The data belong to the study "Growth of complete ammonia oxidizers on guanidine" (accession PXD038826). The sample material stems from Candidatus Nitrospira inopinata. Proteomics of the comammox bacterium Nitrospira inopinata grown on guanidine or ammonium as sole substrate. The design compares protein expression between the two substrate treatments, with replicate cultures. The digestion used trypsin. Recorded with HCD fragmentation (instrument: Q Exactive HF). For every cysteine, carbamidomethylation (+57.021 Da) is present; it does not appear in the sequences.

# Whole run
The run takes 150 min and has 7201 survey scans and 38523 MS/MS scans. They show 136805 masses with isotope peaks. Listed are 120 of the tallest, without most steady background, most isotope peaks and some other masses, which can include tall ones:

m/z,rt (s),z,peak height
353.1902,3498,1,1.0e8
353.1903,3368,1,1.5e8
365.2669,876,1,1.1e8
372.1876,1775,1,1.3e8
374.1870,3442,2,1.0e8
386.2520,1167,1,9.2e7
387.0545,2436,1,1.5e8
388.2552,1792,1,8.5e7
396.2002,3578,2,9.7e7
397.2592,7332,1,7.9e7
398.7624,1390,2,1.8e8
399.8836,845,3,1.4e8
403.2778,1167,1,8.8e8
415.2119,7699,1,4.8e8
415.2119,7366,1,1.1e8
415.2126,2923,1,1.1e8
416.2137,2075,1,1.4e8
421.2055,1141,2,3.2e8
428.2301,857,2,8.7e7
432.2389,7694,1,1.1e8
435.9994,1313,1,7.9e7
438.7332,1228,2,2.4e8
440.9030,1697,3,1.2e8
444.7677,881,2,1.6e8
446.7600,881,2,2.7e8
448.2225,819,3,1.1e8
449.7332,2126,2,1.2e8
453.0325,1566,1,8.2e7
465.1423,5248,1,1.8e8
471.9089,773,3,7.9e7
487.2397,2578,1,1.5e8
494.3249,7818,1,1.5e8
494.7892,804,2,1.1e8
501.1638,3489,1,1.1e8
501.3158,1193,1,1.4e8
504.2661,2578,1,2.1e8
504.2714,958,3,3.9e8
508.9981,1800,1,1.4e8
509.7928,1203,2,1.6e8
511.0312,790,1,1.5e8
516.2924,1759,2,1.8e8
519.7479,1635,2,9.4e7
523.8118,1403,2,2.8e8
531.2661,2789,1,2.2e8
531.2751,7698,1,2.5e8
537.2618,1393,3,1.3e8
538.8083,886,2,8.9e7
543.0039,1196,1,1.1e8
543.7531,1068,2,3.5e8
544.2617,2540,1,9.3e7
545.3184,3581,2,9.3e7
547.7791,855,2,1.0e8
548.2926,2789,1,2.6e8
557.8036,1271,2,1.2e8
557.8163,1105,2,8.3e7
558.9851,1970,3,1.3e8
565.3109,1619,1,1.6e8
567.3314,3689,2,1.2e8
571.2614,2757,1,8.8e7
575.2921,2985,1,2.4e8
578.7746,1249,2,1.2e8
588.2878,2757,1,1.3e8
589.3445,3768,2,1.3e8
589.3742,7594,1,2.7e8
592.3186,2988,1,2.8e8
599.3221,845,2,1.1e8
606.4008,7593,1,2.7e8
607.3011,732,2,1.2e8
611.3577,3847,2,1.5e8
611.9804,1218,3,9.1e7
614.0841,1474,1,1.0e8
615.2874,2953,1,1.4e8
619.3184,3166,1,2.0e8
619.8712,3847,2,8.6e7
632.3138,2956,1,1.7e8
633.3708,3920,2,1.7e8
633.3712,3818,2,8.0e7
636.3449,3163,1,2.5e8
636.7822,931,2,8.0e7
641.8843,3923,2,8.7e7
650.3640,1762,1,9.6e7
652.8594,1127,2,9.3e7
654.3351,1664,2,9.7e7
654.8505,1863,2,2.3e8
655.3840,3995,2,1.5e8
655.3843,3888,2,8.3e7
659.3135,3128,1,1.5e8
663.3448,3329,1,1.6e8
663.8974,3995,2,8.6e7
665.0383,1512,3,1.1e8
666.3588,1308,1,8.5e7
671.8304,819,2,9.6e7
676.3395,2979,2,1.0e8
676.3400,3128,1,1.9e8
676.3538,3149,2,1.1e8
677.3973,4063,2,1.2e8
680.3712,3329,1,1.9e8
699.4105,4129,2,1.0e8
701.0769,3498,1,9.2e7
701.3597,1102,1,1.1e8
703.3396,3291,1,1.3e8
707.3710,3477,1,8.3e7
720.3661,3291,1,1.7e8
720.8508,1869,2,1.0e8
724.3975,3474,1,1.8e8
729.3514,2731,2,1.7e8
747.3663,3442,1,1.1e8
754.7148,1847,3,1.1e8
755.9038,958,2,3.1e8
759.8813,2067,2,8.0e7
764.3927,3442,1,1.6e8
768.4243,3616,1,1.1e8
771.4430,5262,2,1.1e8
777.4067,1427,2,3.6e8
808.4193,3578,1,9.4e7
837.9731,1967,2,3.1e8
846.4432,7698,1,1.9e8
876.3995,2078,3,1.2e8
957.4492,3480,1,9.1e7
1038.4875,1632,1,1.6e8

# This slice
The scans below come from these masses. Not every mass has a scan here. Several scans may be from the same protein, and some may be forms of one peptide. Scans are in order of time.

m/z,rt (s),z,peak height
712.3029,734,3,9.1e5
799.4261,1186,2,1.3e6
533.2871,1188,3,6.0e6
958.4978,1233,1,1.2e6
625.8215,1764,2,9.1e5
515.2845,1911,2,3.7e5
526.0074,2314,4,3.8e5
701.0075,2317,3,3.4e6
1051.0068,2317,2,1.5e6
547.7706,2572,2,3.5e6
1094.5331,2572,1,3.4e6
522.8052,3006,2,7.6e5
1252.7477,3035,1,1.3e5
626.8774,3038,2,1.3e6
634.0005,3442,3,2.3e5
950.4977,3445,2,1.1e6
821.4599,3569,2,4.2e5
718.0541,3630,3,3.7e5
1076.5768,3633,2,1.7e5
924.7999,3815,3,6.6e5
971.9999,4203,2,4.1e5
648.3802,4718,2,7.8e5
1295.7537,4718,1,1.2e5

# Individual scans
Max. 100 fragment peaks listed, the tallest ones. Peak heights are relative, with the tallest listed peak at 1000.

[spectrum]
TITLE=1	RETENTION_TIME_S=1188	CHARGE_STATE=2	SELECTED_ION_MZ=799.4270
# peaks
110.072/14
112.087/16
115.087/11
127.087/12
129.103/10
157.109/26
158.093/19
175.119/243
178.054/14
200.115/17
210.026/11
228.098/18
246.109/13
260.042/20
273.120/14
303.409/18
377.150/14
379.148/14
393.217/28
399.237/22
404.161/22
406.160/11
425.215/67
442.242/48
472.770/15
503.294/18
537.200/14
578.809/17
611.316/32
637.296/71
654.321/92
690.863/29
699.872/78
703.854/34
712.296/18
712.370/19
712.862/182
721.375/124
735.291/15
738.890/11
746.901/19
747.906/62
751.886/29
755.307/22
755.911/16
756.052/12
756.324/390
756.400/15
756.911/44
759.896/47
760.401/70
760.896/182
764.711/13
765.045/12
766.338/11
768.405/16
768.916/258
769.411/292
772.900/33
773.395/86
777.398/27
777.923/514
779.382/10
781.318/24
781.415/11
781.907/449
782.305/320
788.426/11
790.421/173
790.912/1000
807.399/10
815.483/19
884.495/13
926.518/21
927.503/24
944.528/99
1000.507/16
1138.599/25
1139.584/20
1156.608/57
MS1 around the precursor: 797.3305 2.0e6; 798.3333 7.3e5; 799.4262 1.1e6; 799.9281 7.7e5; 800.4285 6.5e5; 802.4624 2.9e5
Matched peaks:
mz,ion
175.119,y1 +R
503.294,y4 +QTV
815.483,y7 +VGR
944.528,y8 +E
472.770,y8^2
1156.608,y10 +PD
578.809,y10^2
699.872,y12^2 +LE
200.115,b1 +[Carbamyl]-R
442.242,b3 +LE
654.321,b5 +PD
712.370,b12^2
157.109,y1-18
158.093,y1-17
399.237,y7-18^2
926.518,y8-18
927.503,y8-17
1138.599,y10-18
1139.584,y10-17
690.863,y12-18^2
425.215,b3-17
637.296,b5-17
766.338,b6-17
703.854,b12-17^2
790.421,parent-18^2
790.912,parent-17^2
112.087,R-17 immonium
Match: [Carbamyl]-RLEPDEVGRQTVR
Chance of being right: 0.85
Alternatives: none of these [0.15]
Protein: Glucose-6-phosphate 1-dehydrogenase (zwf, A0A0S4KR21, Candidatus Nitrospira)

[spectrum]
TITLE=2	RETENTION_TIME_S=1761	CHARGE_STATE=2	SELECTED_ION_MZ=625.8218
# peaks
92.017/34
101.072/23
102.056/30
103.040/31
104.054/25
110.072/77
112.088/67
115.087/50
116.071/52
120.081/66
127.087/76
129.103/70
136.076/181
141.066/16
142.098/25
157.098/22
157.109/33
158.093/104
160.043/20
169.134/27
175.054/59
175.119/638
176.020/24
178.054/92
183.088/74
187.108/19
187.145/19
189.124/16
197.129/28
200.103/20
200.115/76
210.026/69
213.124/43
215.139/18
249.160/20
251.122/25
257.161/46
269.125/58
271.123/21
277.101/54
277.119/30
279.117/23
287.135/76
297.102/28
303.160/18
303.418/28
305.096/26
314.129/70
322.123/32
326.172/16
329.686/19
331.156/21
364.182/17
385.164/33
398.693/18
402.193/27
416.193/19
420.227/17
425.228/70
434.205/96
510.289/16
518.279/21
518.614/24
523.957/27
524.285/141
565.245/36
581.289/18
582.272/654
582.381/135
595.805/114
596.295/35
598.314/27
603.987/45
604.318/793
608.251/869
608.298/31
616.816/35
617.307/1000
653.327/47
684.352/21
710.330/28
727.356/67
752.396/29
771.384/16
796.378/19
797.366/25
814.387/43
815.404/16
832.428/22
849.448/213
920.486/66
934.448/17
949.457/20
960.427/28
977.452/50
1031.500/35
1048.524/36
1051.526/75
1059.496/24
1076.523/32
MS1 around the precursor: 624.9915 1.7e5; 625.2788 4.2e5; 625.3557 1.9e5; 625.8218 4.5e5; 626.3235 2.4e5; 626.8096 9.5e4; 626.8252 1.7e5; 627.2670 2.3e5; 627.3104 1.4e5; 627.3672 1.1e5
Matched peaks:
mz,ion
175.119,y1 +R
524.285,y4 +SYV
653.327,y5 +E
752.396,y6 +V
849.448,y7 +P
425.228,y7^2
920.486,y8 +A
1051.526,y9 +M
200.115,b1 +[Carbamyl]-R
331.156,b2 +M
402.193,b3 +A
598.314,b5 +PV
727.356,b6 +E
364.182,b6^2
814.387,b7 +S
977.452,b8 +Y
1076.523,b9 +V
157.109,y1-18
158.093,y1-17
257.161,y2-17
420.227,y3-17
832.428,y7-17
314.129,b2-17
385.164,b3-17
581.289,b5-17
710.330,b6-17
796.378,b7-18
797.366,b7-17
398.693,b7-18^2
960.427,b8-17
1059.496,b9-17
303.160,a2
949.457,a8
1048.524,a9
616.816,parent-18^2
617.307,parent-17^2
169.134,PV-28 internal
197.129,PV internal
326.172,PVE internal
102.056,E immonium
104.054,M immonium
112.088,R-17 immonium
136.076,Y immonium
Match: [Carbamyl]-RMAPVESYVR
Chance of being right: 0.85
Alternatives: none of these [0.15]
Protein: 2-oxoglutarate:ferredoxin oxidoredutase gamma subunit (forC, A0A0S4KLA1, Candidatus Nitrospira)

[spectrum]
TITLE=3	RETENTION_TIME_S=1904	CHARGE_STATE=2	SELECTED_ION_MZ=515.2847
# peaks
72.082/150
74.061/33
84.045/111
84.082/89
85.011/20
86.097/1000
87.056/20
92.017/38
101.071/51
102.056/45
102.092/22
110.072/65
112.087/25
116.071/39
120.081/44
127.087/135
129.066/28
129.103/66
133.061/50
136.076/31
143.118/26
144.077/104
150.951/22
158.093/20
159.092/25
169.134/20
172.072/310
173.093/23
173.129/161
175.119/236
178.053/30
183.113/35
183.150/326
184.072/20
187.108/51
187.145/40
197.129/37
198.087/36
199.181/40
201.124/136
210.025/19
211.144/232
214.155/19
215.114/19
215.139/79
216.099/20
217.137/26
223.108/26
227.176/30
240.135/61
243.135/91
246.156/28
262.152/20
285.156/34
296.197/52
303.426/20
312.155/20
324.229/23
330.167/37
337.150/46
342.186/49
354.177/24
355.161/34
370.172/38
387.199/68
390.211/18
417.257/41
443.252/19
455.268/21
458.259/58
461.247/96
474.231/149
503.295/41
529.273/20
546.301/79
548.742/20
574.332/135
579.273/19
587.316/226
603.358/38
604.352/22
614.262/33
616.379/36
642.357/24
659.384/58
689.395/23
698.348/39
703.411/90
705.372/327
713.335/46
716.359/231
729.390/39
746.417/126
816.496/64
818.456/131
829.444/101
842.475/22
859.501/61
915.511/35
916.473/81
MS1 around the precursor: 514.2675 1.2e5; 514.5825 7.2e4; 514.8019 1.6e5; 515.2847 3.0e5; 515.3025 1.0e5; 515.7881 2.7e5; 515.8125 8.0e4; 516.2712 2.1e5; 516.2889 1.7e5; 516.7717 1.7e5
Matched peaks:
mz,ion
175.119,y1 +R
387.199,y3 +PD
474.231,y4 +S
587.316,y5 +L
716.359,y6 +E
829.444,y7 +I
916.473,y8 +S
201.124,b2 +LS
443.252,b4 +IE
158.093,y1-17
370.172,y3-17
285.156,y5-18^2
698.348,y6-18
183.113,b2-18
296.197,b3-18
173.129,a2
312.155,SIE-18 internal
330.167,SIE internal
84.045,E-18 immonium
86.097,L/I immonium
102.056,E immonium
112.087,R-17 immonium
Match: LSIELSPDR
Chance of being right: 0.99
Protein: Glucose-6-phosphate 1-dehydrogenase (zwf, A0A0S4KR21, Candidatus Nitrospira)

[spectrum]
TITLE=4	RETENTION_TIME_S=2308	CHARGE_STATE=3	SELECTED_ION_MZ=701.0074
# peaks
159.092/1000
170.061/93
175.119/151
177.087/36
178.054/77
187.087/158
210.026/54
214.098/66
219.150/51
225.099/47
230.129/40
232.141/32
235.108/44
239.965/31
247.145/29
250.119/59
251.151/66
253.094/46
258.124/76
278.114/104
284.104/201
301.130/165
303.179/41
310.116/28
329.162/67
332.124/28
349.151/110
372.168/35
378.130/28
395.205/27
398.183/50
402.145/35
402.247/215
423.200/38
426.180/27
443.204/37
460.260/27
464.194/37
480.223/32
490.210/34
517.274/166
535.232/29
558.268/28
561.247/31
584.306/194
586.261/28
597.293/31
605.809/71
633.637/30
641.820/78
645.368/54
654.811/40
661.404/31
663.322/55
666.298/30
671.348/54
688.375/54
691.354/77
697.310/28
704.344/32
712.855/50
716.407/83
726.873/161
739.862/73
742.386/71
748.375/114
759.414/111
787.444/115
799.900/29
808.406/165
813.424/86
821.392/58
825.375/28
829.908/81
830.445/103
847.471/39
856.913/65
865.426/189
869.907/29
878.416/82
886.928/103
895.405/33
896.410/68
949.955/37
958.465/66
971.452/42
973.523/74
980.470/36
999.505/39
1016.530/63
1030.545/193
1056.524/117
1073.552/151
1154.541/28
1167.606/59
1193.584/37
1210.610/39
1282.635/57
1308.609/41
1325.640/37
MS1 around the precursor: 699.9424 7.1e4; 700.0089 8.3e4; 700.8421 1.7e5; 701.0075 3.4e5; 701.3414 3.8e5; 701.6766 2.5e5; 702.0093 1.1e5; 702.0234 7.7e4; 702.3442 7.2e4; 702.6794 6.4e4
Matched peaks:
mz,ion
175.119,y1 +R
303.179,y2 +Q
402.247,y3 +V
517.274,y4 +D
688.375,y5 +K[Carbamyl]
759.414,y6 +A
830.445,y7 +A
1016.530,y8 +W
1073.552,y9 +G
1210.610,y10 +H
605.809,y10^2
1325.640,y11 +D
663.322,y11^2
712.855,y12^2 +V
748.375,y13^2 +A
829.908,y14^2 +Y
886.928,y15^2 +N
329.162,b3 +AAW
443.204,b4 +N
671.348,y5-17
742.386,y6-17
813.424,y7-17
999.505,y8-17
1056.524,y9-17
1193.584,y10-17
597.293,y10-17^2
1308.609,y11-17
654.811,y11-17^2
704.344,y12-17^2
739.862,y13-17^2
821.392,y14-17^2
878.416,y15-17^2
971.452,y16-17^2
426.180,b4-17
225.099,DH-28 internal
230.129,AW-28 internal
235.108,YA internal
250.119,NY-28 internal
253.094,DH internal
258.124,AW internal
278.114,NY internal
301.130,WN internal
310.116,DHG internal
349.151,NYA internal
372.168,AWN internal
423.200,AVDH internal
464.194,WNY internal
535.232,AWNY internal
159.092,W immonium
Match: AAWNYAVDHGWAAK[Carbamyl]DVQR
Chance of being right: 0.90
Protein: 2-oxoglutarate:ferredoxin oxidoredutase gamma subunit (forC, A0A0S4KLA1, Candidatus Nitrospira)

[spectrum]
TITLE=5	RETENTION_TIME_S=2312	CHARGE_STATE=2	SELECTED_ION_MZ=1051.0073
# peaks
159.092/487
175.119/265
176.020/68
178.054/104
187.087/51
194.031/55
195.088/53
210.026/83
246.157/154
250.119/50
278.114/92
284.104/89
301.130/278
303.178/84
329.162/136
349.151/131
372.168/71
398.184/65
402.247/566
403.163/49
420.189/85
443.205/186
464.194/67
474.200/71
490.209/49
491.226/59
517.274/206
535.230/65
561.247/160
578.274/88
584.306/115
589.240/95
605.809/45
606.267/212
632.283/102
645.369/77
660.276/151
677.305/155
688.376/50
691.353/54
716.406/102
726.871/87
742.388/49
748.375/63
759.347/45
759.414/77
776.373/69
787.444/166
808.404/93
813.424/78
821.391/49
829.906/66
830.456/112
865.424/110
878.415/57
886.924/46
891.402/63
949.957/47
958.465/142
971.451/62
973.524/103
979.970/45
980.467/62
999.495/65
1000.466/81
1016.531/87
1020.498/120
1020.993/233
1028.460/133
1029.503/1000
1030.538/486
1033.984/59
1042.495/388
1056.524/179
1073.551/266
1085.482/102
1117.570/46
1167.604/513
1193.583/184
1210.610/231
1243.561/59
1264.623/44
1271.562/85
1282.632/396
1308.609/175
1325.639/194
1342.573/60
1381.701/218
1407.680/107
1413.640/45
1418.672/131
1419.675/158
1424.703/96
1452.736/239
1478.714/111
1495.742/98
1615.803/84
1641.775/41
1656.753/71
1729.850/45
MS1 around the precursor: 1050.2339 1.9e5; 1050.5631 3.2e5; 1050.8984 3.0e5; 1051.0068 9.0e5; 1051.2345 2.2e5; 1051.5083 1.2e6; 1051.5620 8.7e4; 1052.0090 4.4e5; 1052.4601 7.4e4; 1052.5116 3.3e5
Same neutral mass as scan 4, in a different charge state and at about the same time. The peaks in common include that scan's y8, y9, y10, y10^2, y11, y13^2, y14^2 and y15^2.
Matched peaks:
mz,ion
175.119,y1 +R
303.178,y2 +Q
402.247,y3 +V
517.274,y4 +D
688.376,y5 +K[Carbamyl]
759.414,y6 +A
830.456,y7 +A
1016.531,y8 +W
1073.551,y9 +G
1210.610,y10 +H
605.809,y10^2
1325.639,y11 +D
1424.703,y12 +V
1495.742,y13 +A
748.375,y13^2
829.906,y14^2 +Y
886.924,y15^2 +N
979.970,y16^2 +W
329.162,b3 +AAW
443.205,b4 +N
606.267,b5 +Y
677.305,b6 +A
776.373,b7 +V
891.402,b8 +D
1028.460,b9 +H
1085.482,b10 +G
1271.562,b11 +W
1413.640,b13 +AA
742.388,y6-17
813.424,y7-17
999.495,y8-17
1056.524,y9-17
1193.583,y10-17
1308.609,y11-17
1407.680,y12-17
1478.714,y13-17
1641.775,y14-17
821.391,y14-17^2
878.415,y15-17^2
971.451,y16-17^2
589.240,b5-17
660.276,b6-17
759.347,b7-17
578.274,a5
1000.466,a9
1243.561,a11
1042.495,parent-17^2
195.088,HG internal
250.119,NY-28 internal
278.114,NY internal
301.130,WN internal
349.151,NYA internal
372.168,AWN internal
464.194,WNY internal
535.230,AWNY internal
159.092,W immonium
980.467,y16^2 M+1
Match: AAWNYAVDHGWAAK[Carbamyl]DVQR
Chance of being right: 0.90
Protein: 2-oxoglutarate:ferredoxin oxidoredutase gamma subunit (forC, A0A0S4KLA1, Candidatus Nitrospira)

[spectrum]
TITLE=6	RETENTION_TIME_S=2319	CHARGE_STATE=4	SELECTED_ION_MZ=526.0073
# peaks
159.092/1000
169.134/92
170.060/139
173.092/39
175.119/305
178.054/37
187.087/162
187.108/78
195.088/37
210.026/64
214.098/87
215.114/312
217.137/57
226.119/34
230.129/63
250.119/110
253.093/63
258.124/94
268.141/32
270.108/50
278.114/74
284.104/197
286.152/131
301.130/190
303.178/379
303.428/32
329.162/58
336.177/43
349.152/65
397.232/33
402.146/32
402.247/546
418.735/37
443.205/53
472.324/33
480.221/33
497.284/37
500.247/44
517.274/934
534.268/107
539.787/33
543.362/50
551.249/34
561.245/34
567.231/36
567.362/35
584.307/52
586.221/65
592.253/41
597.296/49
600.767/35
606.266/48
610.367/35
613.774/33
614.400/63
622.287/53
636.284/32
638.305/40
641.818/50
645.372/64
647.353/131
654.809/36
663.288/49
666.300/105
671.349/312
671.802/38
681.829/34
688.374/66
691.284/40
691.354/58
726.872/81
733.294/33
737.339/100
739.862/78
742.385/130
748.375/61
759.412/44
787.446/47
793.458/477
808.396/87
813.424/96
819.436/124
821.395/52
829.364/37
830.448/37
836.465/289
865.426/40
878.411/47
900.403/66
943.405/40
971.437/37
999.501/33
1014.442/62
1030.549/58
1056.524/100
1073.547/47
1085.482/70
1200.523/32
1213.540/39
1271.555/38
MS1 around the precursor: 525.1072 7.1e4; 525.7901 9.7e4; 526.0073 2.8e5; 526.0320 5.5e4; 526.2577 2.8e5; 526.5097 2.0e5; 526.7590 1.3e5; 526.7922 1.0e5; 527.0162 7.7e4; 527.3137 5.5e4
Same neutral mass as scan 5, at another charge and at about the same time. Shared peaks include scan 5's y2, y3, y4, y5, y6, y7, y9 and y13^2.
Matched peaks:
mz,ion
175.119,y1 +R
303.178,y2 +Q
402.247,y3 +V
517.274,y4 +D
688.374,y5 +K[Carbamyl]
230.129,y5^3
759.412,y6 +A
830.448,y7 +A
1073.547,y9 +GW
748.375,y13^2
329.162,b3 +AAW
443.205,b4 +N
606.266,b5 +Y
1085.482,b10
1271.555,b11 +W
636.284,b11^2
671.802,b12^2 +A
286.152,y2-17
500.247,y4-17
671.349,y5-17
336.177,y5-17^2
742.385,y6-17
813.424,y7-17
999.501,y8-17
1056.524,y9-17
597.296,y10-17^2
654.809,y11-17^2
739.862,y13-17^2
821.395,y14-17^2
878.411,y15-17^2
663.288,b12-17^2
195.088,HG internal
250.119,NY-28 internal
253.093,DH internal
258.124,AW internal
278.114,NY internal
301.130,WN internal
349.152,NYA internal
159.092,W immonium
Match: AAWNYAVDHGWAAK[Carbamyl]DVQR
Chance of being right: 0.90
Protein: 2-oxoglutarate:ferredoxin oxidoredutase gamma subunit (forC, A0A0S4KLA1, Candidatus Nitrospira)

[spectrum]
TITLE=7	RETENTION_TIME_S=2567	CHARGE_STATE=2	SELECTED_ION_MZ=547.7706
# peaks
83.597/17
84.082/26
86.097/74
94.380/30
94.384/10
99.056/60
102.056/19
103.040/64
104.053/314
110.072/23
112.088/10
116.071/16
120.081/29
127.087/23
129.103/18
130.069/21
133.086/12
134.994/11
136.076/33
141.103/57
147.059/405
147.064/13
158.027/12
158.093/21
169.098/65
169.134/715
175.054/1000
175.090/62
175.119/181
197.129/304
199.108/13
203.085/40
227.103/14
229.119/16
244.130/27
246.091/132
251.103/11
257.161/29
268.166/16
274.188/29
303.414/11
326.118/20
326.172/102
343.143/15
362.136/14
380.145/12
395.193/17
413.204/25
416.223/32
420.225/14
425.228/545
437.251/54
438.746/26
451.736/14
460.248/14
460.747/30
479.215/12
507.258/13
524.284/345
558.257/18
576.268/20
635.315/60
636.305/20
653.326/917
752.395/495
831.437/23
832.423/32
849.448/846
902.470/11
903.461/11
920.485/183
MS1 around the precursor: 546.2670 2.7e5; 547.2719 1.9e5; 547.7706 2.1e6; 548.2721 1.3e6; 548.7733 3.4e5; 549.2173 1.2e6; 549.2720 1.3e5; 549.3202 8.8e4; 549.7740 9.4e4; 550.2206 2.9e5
Relative to scan 2, this peptide measures about 156.10 Da lighter. The peaks in common include that scan's y1, y4, y5, y6, y7, y7^2 and y8. Shifted by that mass: that scan's b2 to 175.054 (b1 here), b3 to 246.091 (b2 here).
Matched peaks:
mz,ion
175.119,y1 +R
274.188,y2 +V
437.251,y3 +Y
524.284,y4 +S
653.326,y5 +E
752.395,y6 +V
849.448,y7 +P
425.228,y7^2
920.485,y8 +A
460.747,y8^2
175.054,b1 +[Carbamyl]-M
246.091,b2 +A
343.143,b3 +P
158.093,y1-17
257.161,y2-17
420.225,y3-17
507.258,y4-17
635.315,y5-18
636.305,y5-17
831.437,y7-18
832.423,y7-17
416.223,y7-18^2
902.470,y8-18
903.461,y8-17
451.736,y8-18^2
147.059,a1
141.103,AP-28 internal
169.098,AP internal
169.134,PV-28 internal
197.129,PV internal
229.119,VE internal
251.103,SY internal
268.166,APV internal
326.172,PVE internal
362.136,ESY-18 internal
380.145,ESY internal
413.204,PVES internal
479.215,VESY internal
576.268,PVESY internal
102.056,E immonium
104.053,M immonium
112.088,R-17 immonium
136.076,Y immonium
Match: [Carbamyl]-MAPVESYVR
Chance of being right: 0.90
Protein: 2-oxoglutarate:ferredoxin oxidoredutase gamma subunit (forC, A0A0S4KLA1, Candidatus Nitrospira)

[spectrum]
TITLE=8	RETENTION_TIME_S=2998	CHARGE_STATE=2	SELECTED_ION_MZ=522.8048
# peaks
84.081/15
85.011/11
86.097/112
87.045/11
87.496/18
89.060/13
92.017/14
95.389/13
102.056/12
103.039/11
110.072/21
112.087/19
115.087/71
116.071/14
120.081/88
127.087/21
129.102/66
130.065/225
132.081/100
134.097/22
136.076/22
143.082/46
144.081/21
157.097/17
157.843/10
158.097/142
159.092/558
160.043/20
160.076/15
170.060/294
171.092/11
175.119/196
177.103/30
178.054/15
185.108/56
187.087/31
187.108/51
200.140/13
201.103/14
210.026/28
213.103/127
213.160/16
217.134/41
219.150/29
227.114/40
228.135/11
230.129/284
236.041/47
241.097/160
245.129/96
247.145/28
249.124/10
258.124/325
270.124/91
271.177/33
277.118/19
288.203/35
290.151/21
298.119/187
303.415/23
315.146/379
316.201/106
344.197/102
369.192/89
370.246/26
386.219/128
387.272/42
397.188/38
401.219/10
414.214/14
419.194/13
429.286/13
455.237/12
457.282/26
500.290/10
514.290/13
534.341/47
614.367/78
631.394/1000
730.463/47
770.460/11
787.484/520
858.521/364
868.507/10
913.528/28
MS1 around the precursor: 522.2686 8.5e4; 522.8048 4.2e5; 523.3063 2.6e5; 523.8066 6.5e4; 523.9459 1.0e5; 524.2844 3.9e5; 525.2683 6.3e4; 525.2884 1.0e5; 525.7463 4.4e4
Matched peaks:
mz,ion
175.119,y1 +R
288.203,y2 +L
387.272,y3 +V
534.341,y4 +F
631.394,y5 +P
316.201,y5^2
730.463,y6 +V
787.484,y7 +G
858.521,y8 +A
258.124,b2 +WA
315.146,b3 +G
414.214,b4 +V
271.177,y2-17
370.246,y3-17
614.367,y5-17
770.460,y7-17
230.129,a2
386.219,a4
514.290,parent-17^2
129.102,GV-28 internal
157.097,GV internal
213.160,VL internal
217.134,PF-28 internal
219.150,FV-28 internal
228.135,AGV internal
245.129,PF internal
247.145,FV internal
344.197,VPF internal
401.219,GVPF internal
457.282,PFVL internal
86.097,L/I immonium
112.087,R-17 immonium
120.081,F immonium
159.092,W immonium
Match: WAGVPFVLR
Chance of being right: 0.99
Protein: Glucose-6-phosphate 1-dehydrogenase (zwf, A0A0S4KR21, Candidatus Nitrospira)

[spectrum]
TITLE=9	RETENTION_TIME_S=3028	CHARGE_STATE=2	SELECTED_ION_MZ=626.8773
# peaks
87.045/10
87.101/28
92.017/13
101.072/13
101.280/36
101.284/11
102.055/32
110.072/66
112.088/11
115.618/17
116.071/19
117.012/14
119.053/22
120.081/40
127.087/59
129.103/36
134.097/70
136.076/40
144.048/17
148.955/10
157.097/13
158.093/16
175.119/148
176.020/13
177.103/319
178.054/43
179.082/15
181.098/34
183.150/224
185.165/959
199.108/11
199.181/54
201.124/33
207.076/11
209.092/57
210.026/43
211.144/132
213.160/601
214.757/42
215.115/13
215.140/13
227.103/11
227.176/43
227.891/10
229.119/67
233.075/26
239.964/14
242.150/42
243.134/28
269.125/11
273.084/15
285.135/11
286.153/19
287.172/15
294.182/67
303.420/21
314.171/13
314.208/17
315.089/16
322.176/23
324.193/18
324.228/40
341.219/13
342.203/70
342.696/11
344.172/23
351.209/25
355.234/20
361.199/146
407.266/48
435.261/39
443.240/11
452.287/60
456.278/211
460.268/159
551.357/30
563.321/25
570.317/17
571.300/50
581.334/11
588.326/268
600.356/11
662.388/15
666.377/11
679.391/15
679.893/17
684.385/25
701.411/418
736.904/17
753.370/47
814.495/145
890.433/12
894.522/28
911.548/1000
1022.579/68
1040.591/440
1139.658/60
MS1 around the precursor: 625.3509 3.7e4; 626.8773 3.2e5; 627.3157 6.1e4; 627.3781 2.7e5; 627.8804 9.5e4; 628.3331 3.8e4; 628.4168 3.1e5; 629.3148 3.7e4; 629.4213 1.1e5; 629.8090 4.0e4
Matched peaks:
mz,ion
175.119,y1 +R
361.199,y2 +W
460.268,y3 +V
588.326,y4 +Q
701.411,y5 +L
351.209,y5^2
814.495,y6 +I
911.548,y7 +P
456.278,y7^2
1040.591,y8 +E
1139.658,y9 +V
213.160,b2 +IV
342.203,b3 +E
158.093,y1-17
344.172,y2-17
443.240,y3-17
570.317,y4-18
571.300,y4-17
684.385,y5-17
342.696,y5-17^2
894.522,y7-17
1022.579,y8-18
324.193,b3-18
185.165,a2
314.208,a3
183.150,PI-28 internal
199.108,EP-28 internal
199.181,IL-28 internal
201.124,VE-28 internal
209.092,EP-18 internal
211.144,PI internal
227.103,EP internal
227.176,IL internal
229.119,VE internal
242.150,LQ internal
324.228,PIL internal
341.219,LQV internal
355.234,ILQ internal
452.287,PILQ internal
551.357,PILQV internal
101.072,Q immonium
102.055,E immonium
112.088,R-17 immonium
Match: IVEPILQVWR
Chance of being right: 0.99
Protein: Glucose-6-phosphate 1-dehydrogenase (zwf, A0A0S4KR21, Candidatus Nitrospira)

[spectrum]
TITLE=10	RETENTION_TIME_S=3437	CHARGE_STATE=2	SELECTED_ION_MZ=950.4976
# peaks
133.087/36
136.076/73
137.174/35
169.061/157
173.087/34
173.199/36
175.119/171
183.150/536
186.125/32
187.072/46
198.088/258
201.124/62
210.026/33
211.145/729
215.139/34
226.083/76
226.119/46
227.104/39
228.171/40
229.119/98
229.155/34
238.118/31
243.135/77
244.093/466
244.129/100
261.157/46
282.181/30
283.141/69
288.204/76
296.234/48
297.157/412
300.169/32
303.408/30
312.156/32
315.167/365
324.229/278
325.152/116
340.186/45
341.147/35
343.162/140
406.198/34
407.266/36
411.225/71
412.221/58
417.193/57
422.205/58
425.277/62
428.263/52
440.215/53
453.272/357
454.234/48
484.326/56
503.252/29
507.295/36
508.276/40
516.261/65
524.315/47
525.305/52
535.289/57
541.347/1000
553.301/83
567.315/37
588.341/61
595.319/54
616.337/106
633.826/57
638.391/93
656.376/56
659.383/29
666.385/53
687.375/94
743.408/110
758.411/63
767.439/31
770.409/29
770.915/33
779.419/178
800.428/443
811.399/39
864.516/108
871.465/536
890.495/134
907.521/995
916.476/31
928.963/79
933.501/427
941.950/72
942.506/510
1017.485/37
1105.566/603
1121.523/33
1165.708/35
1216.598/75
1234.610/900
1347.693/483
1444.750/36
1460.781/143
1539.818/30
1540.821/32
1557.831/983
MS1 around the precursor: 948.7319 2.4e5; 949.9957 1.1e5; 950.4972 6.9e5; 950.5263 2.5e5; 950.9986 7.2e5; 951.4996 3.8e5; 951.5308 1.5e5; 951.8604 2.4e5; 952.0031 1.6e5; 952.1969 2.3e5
Matched peaks:
mz,ion
288.204,y2 +RL
484.326,y4 +PV
541.347,y5 +G
656.376,y6 +D
743.408,y7 +S
800.428,y8 +G
871.465,y9 +A
942.506,y10 +A
1105.566,y11 +Y
1234.610,y12 +E
1347.693,y13 +I
1460.781,y14 +L
1557.831,y15 +P
779.419,y15^2
187.072,b2 +EG
244.093,b3 +G
343.162,b4 +V
440.215,b5 +P
553.301,b6 +L
666.385,b7 +I
1216.598,y12-18
1539.818,y15-18
770.409,y15-18^2
169.061,b2-18
226.083,b3-18
325.152,b4-18
422.205,b5-18
535.289,b6-18
315.167,a4
412.221,a5
525.305,a6
638.391,a7
183.150,PL-28 internal
211.145,PL internal
215.139,IE-28 internal
243.135,IE internal
324.229,PLI internal
406.198,IEY internal
453.272,PLIE internal
616.337,PLIEY internal
687.375,PLIEYA internal
136.076,Y immonium
770.915,y15-18^2 M+1
1540.821,y15-18 M+1
Match: EGGVPLIEYAAGSDGPVRL
Chance of being right: 0.99
Protein: Glucose-6-phosphate 1-dehydrogenase (zwf, A0A0S4KR21, Candidatus Nitrospira)

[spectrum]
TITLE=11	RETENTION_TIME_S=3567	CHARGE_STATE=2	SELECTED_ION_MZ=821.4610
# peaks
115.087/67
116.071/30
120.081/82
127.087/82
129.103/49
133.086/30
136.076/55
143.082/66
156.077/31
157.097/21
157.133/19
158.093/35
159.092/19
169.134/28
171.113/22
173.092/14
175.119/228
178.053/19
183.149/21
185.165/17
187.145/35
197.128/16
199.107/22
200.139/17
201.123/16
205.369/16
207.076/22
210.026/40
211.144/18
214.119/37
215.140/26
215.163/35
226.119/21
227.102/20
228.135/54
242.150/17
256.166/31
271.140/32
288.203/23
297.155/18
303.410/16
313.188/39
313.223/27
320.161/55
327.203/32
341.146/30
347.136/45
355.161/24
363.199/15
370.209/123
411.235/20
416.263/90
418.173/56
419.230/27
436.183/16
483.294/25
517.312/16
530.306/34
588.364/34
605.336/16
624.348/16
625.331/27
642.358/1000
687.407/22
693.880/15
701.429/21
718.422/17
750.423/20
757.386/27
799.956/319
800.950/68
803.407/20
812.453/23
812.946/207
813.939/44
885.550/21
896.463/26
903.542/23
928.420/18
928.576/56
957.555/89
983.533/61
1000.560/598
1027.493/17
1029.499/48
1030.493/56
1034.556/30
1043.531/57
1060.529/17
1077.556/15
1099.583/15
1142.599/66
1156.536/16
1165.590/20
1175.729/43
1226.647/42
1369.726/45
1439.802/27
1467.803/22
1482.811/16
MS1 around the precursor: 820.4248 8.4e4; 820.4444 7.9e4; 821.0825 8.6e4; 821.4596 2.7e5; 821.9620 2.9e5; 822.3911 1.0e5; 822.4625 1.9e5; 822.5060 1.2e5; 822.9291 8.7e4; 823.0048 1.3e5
Matched peaks:
mz,ion
175.119,y1 +R
288.203,y2 +L
416.263,y3 +Q
642.358,y5 +PE
757.386,y6 +D
693.880,y12^2
750.423,y13^2 +L
143.082,b1 +[Carbamyl]-V
256.166,b2 +L
313.188,b3 +G
370.209,b4 +G
483.294,b5 +I
1000.560,b9
1226.647,b11 +PE
1467.803,b13 +QL
158.093,y1-17
624.348,y5-18
625.331,y5-17
896.463,y7-17
1043.531,y8-17
1142.599,y9-17
1369.726,y12-17
1482.811,y13-17
983.533,b9-17
115.087,a1
1439.802,a13
812.453,parent-18^2
812.946,parent-17^2
171.113,LG internal
199.107,PE-28 internal
227.102,PE internal
228.135,LGG internal
242.150,QL internal
327.203,GGIV internal
355.161,PEQ internal
120.081,F immonium
Match: [Carbamyl]-VLGGIVFRDPEQLR
Chance of being right: 0.90
Protein: Dephospho-CoA kinase (coaE, A0A0S4KYP4, Candidatus Nitrospira)

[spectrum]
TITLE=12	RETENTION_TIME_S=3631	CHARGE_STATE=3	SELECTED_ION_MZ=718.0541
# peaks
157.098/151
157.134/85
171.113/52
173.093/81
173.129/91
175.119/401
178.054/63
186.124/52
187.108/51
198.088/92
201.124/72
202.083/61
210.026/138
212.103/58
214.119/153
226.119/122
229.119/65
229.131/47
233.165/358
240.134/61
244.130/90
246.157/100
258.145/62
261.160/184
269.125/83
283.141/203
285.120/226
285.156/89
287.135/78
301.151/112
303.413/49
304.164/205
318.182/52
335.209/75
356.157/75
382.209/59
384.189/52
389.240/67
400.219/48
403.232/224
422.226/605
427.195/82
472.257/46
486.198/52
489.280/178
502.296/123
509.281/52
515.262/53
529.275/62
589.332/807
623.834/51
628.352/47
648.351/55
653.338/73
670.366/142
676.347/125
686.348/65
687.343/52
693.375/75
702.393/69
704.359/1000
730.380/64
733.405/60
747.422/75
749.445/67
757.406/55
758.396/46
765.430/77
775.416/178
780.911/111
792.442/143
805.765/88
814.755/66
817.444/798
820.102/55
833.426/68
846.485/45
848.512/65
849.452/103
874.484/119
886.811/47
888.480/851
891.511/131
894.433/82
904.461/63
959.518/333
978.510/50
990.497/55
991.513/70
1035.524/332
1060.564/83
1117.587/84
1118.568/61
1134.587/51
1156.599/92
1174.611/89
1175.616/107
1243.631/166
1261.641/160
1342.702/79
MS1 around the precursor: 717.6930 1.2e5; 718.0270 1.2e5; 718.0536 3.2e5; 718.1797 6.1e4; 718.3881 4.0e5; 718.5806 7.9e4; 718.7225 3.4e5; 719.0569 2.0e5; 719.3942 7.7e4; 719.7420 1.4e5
Matched peaks:
mz,ion
175.119,y1 +R
304.164,y2 +E
403.232,y3 +V
502.296,y4 +V
589.332,y5 +S
704.359,y6 +D
817.444,y7 +L
888.480,y8 +A
959.518,y9 +A
1060.564,y10 +T
1117.587,y11 +G
1174.611,y12 +G
1261.641,y13 +S
261.160,b2 +FL
318.182,b3 +G
489.280,b4 +K[Carbamyl]
693.375,b6 +GF
792.442,b7 +V
891.511,b8 +V
287.135,y2-17
686.348,y6-18
400.219,y7-18^2
1156.599,y12-18
1243.631,y13-18
1342.702,y14-18
472.257,b4-17
529.275,b5-17
676.347,b6-17
775.416,b7-17
874.484,b8-17
509.281,b10-18^2
1175.616,b12-18
623.834,b13-18^2
233.165,a2
171.113,LG internal
173.093,TA internal
187.108,VS internal
201.124,LD-28 internal
202.083,SGG internal
226.119,VSG-18 internal
229.119,LD internal
229.131,GK[Carbamyl] internal
244.130,VSG internal
301.151,VSGG internal
Match: FLGK[Carbamyl]GFVVSGGTAALDSVVER
Chance of being right: 0.90
Protein: 2-oxoglutarate:ferredoxin oxidoredutase gamma subunit (forC, A0A0S4KLA1, Candidatus Nitrospira)

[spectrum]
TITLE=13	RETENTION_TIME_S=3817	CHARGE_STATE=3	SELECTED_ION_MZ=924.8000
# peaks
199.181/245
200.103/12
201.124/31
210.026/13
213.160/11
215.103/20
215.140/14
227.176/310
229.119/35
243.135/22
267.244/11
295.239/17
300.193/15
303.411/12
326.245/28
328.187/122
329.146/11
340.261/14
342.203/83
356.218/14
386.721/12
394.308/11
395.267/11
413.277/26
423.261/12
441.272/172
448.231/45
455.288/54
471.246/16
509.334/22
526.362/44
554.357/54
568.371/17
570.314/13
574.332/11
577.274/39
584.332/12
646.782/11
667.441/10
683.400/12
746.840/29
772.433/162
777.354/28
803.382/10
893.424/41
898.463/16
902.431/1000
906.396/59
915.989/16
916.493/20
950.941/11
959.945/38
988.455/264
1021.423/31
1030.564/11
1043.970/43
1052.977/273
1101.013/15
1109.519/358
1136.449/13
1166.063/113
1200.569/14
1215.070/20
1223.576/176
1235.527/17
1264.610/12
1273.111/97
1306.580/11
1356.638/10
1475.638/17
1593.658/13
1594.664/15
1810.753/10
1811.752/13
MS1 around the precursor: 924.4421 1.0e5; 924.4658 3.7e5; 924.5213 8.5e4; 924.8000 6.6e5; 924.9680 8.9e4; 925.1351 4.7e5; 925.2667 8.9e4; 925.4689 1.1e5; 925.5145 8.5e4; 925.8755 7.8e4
Matched peaks:
mz,ion
448.231,y3 +SWR
577.274,y4 +E
777.354,y6 +AE
906.396,y7 +E
1021.423,y8 +D
1136.449,y9 +D
646.782,y10^2 +R
746.840,y12^2 +SI
803.382,y13^2 +L
902.431,y15^2 +PT
959.945,y16^2 +D
988.455,y17^2 +G
1052.977,y18^2 +E
1109.519,y19^2 +L
1166.063,y20^2 +I
1223.576,y21^2 +D
1273.111,y22^2 +V
227.176,b2 +LL
326.245,b3 +V
441.272,b4 +D
554.357,b5 +I
667.441,b6 +L
1475.638,y12-17
893.424,y15-18^2
950.941,y16-18^2
1043.970,y18-18^2
1101.013,y19-17^2
1215.070,y21-17^2
423.261,b4-18
199.181,a2
413.277,a4
526.362,a5
201.124,LS internal
213.160,LV internal
215.103,VD internal
215.140,TL internal
229.119,DI internal
243.135,LE internal
328.187,LVD internal
342.203,DIL internal
356.218,ILE internal
471.246,DILE internal
Match: LLVDILEGDPTLSIRDDEAEESWR as its M+1 isotope
Chance of being right: 0.99
Protein: Glucose-6-phosphate 1-dehydrogenase (zwf, A0A0S4KR21, Candidatus Nitrospira)

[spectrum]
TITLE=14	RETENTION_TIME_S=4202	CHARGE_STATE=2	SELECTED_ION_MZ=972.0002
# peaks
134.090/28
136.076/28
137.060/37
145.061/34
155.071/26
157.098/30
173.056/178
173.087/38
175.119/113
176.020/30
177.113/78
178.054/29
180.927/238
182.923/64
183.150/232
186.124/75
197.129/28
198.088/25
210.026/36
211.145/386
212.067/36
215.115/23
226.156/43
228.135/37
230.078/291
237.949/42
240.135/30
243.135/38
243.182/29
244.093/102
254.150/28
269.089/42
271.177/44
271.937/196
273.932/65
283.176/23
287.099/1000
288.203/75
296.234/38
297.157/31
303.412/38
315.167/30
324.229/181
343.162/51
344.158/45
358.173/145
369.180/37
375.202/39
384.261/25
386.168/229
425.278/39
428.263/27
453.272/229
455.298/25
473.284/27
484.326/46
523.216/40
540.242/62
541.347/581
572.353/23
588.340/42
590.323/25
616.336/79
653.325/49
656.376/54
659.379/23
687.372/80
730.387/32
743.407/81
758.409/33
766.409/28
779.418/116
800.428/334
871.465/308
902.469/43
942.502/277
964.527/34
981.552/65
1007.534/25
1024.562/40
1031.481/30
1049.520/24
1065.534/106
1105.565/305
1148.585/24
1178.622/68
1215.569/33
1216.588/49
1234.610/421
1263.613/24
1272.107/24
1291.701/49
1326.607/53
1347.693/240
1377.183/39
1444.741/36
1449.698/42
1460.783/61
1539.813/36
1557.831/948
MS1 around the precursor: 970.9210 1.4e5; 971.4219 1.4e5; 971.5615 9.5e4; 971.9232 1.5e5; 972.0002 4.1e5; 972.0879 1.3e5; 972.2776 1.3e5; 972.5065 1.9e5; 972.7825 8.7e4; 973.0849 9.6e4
Against scan 10, the neutral mass is about 43.01 Da heavier. Shared peaks include that scan's y9, y10, y11, y12, y13, y14, y15 and y15^2. Shifted by that mass: scan 10's b2 to 230.078, b3 to 287.099, b4 to 386.168.
Matched peaks:
mz,ion
288.203,y2 +RL
484.326,y4 +PV
541.347,y5 +G
656.376,y6 +D
743.407,y7 +S
800.428,y8 +G
871.465,y9 +A
942.502,y10 +A
1105.565,y11 +Y
1234.610,y12 +E
1347.693,y13 +I
1460.783,y14 +L
1557.831,y15 +P
779.418,y15^2
173.056,b1 +[Carbamyl]-E
230.078,b2 +G
287.099,b3 +G
386.168,b4 +V
271.177,y2-17
1216.588,y12-18
1539.813,y15-18
212.067,b2-18
269.089,b3-18
145.061,a1
358.173,a4
157.098,GV internal
183.150,PL-28 internal
197.129,VP internal
211.145,PL internal
243.135,IE internal
254.150,GVP internal
324.229,PLI internal
369.180,DGPV internal
453.272,PLIE internal
616.336,PLIEY internal
687.372,PLIEYA internal
136.076,Y immonium
Match: [Carbamyl]-EGGVPLIEYAAGSDGPVRL
Chance of being right: 0.90
Protein: Glucose-6-phosphate 1-dehydrogenase (zwf, A0A0S4KR21, Candidatus Nitrospira)

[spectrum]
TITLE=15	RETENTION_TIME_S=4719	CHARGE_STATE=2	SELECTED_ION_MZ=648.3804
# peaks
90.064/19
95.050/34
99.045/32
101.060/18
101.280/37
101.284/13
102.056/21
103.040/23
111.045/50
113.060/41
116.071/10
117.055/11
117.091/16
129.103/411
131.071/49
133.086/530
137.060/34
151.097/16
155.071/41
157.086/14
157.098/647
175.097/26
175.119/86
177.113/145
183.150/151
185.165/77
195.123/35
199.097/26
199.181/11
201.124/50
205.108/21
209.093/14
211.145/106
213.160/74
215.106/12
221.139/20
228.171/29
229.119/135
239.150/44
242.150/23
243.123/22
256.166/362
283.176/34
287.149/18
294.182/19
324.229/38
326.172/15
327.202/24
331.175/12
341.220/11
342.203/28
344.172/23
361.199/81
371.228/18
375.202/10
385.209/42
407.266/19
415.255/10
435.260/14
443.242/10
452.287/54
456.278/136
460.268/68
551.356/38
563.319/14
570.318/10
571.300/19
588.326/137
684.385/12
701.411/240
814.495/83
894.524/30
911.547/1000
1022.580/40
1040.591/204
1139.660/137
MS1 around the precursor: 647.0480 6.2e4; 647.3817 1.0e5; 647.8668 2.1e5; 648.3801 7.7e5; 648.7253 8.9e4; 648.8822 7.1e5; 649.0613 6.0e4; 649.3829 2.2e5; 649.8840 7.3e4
Against scan 9, this peptide measures about 43.01 Da heavier. Recurring here: scan 9's y3, y4, y5, y6, y7, y7^2, y8 and y9. Moved by the same mass: scan 9's b2 to 256.166, b3 to 385.209.
Matched peaks:
mz,ion
175.119,y1 +R
361.199,y2 +W
460.268,y3 +V
588.326,y4 +Q
701.411,y5 +L
814.495,y6 +I
911.547,y7 +P
456.278,y7^2
1040.591,y8 +E
1139.660,y9 +V
157.098,b1 +[Carbamyl]-I
256.166,b2 +V
385.209,b3 +E
344.172,y2-17
443.242,y3-17
570.318,y4-18
571.300,y4-17
684.385,y5-17
894.524,y7-17
1022.580,y8-18
129.103,a1
228.171,a2
183.150,PI-28 internal
201.124,VE-28 internal
211.145,PI internal
229.119,VE internal
242.150,LQ internal
324.229,PIL internal
326.172,VEP internal
341.220,LQV internal
452.287,PILQ internal
551.356,PILQV internal
102.056,E immonium
Match: [Carbamyl]-IVEPILQVWR
Chance of being right: 0.90
Protein: Glucose-6-phosphate 1-dehydrogenase (zwf, A0A0S4KR21, Candidatus Nitrospira)

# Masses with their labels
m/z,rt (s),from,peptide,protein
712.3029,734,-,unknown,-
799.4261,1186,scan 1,[Carbamyl]-RLEPDEVGRQTVR,zwf
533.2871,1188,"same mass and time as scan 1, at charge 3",[Carbamyl]-RLEPDEVGRQTVR,zwf
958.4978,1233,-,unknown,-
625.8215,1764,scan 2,[Carbamyl]-RMAPVESYVR,forC
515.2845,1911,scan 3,LSIELSPDR,zwf
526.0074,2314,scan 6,AAWNYAVDHGWAAK[Carbamyl]DVQR,forC
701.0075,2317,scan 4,AAWNYAVDHGWAAK[Carbamyl]DVQR,forC
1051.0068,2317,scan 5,AAWNYAVDHGWAAK[Carbamyl]DVQR,forC
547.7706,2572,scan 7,[Carbamyl]-MAPVESYVR,forC
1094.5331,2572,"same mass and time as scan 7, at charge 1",[Carbamyl]-MAPVESYVR,forC
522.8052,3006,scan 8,WAGVPFVLR,zwf
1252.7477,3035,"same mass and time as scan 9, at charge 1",IVEPILQVWR,zwf
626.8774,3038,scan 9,IVEPILQVWR,zwf
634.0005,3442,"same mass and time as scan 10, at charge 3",EGGVPLIEYAAGSDGPVRL,zwf
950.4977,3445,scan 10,EGGVPLIEYAAGSDGPVRL,zwf
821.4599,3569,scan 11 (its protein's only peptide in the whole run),[Carbamyl]-VLGGIVFRDPEQLR,coaE (rests on one peptide)
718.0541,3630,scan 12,FLGK[Carbamyl]GFVVSGGTAALDSVVER,forC
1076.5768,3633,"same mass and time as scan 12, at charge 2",FLGK[Carbamyl]GFVVSGGTAALDSVVER,forC
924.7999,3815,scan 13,LLVDILEGDPTLSIRDDEAEESWR as its M+1 isotope,zwf
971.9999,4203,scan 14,[Carbamyl]-EGGVPLIEYAAGSDGPVRL,zwf
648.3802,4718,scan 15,[Carbamyl]-IVEPILQVWR,zwf
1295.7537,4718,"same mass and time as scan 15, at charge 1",[Carbamyl]-IVEPILQVWR,zwf

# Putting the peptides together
- Scans 1, 3, 8, 9, 10, 13, 14 and 15: 6 peptides of Glucose-6-phosphate 1-dehydrogenase (zwf, A0A0S4KR21, Candidatus Nitrospira). These scans cover residues 261-273, 316-324, 359-367 and 403-455 of its 455 residues.
- Scans 2, 4, 5, 6, 7 and 12: 4 peptides of 2-oxoglutarate:ferredoxin oxidoredutase gamma subunit (forC, A0A0S4KLA1, Candidatus Nitrospira). These scans cover residues 46-55, 173-193 and 211-228 of its 239 residues.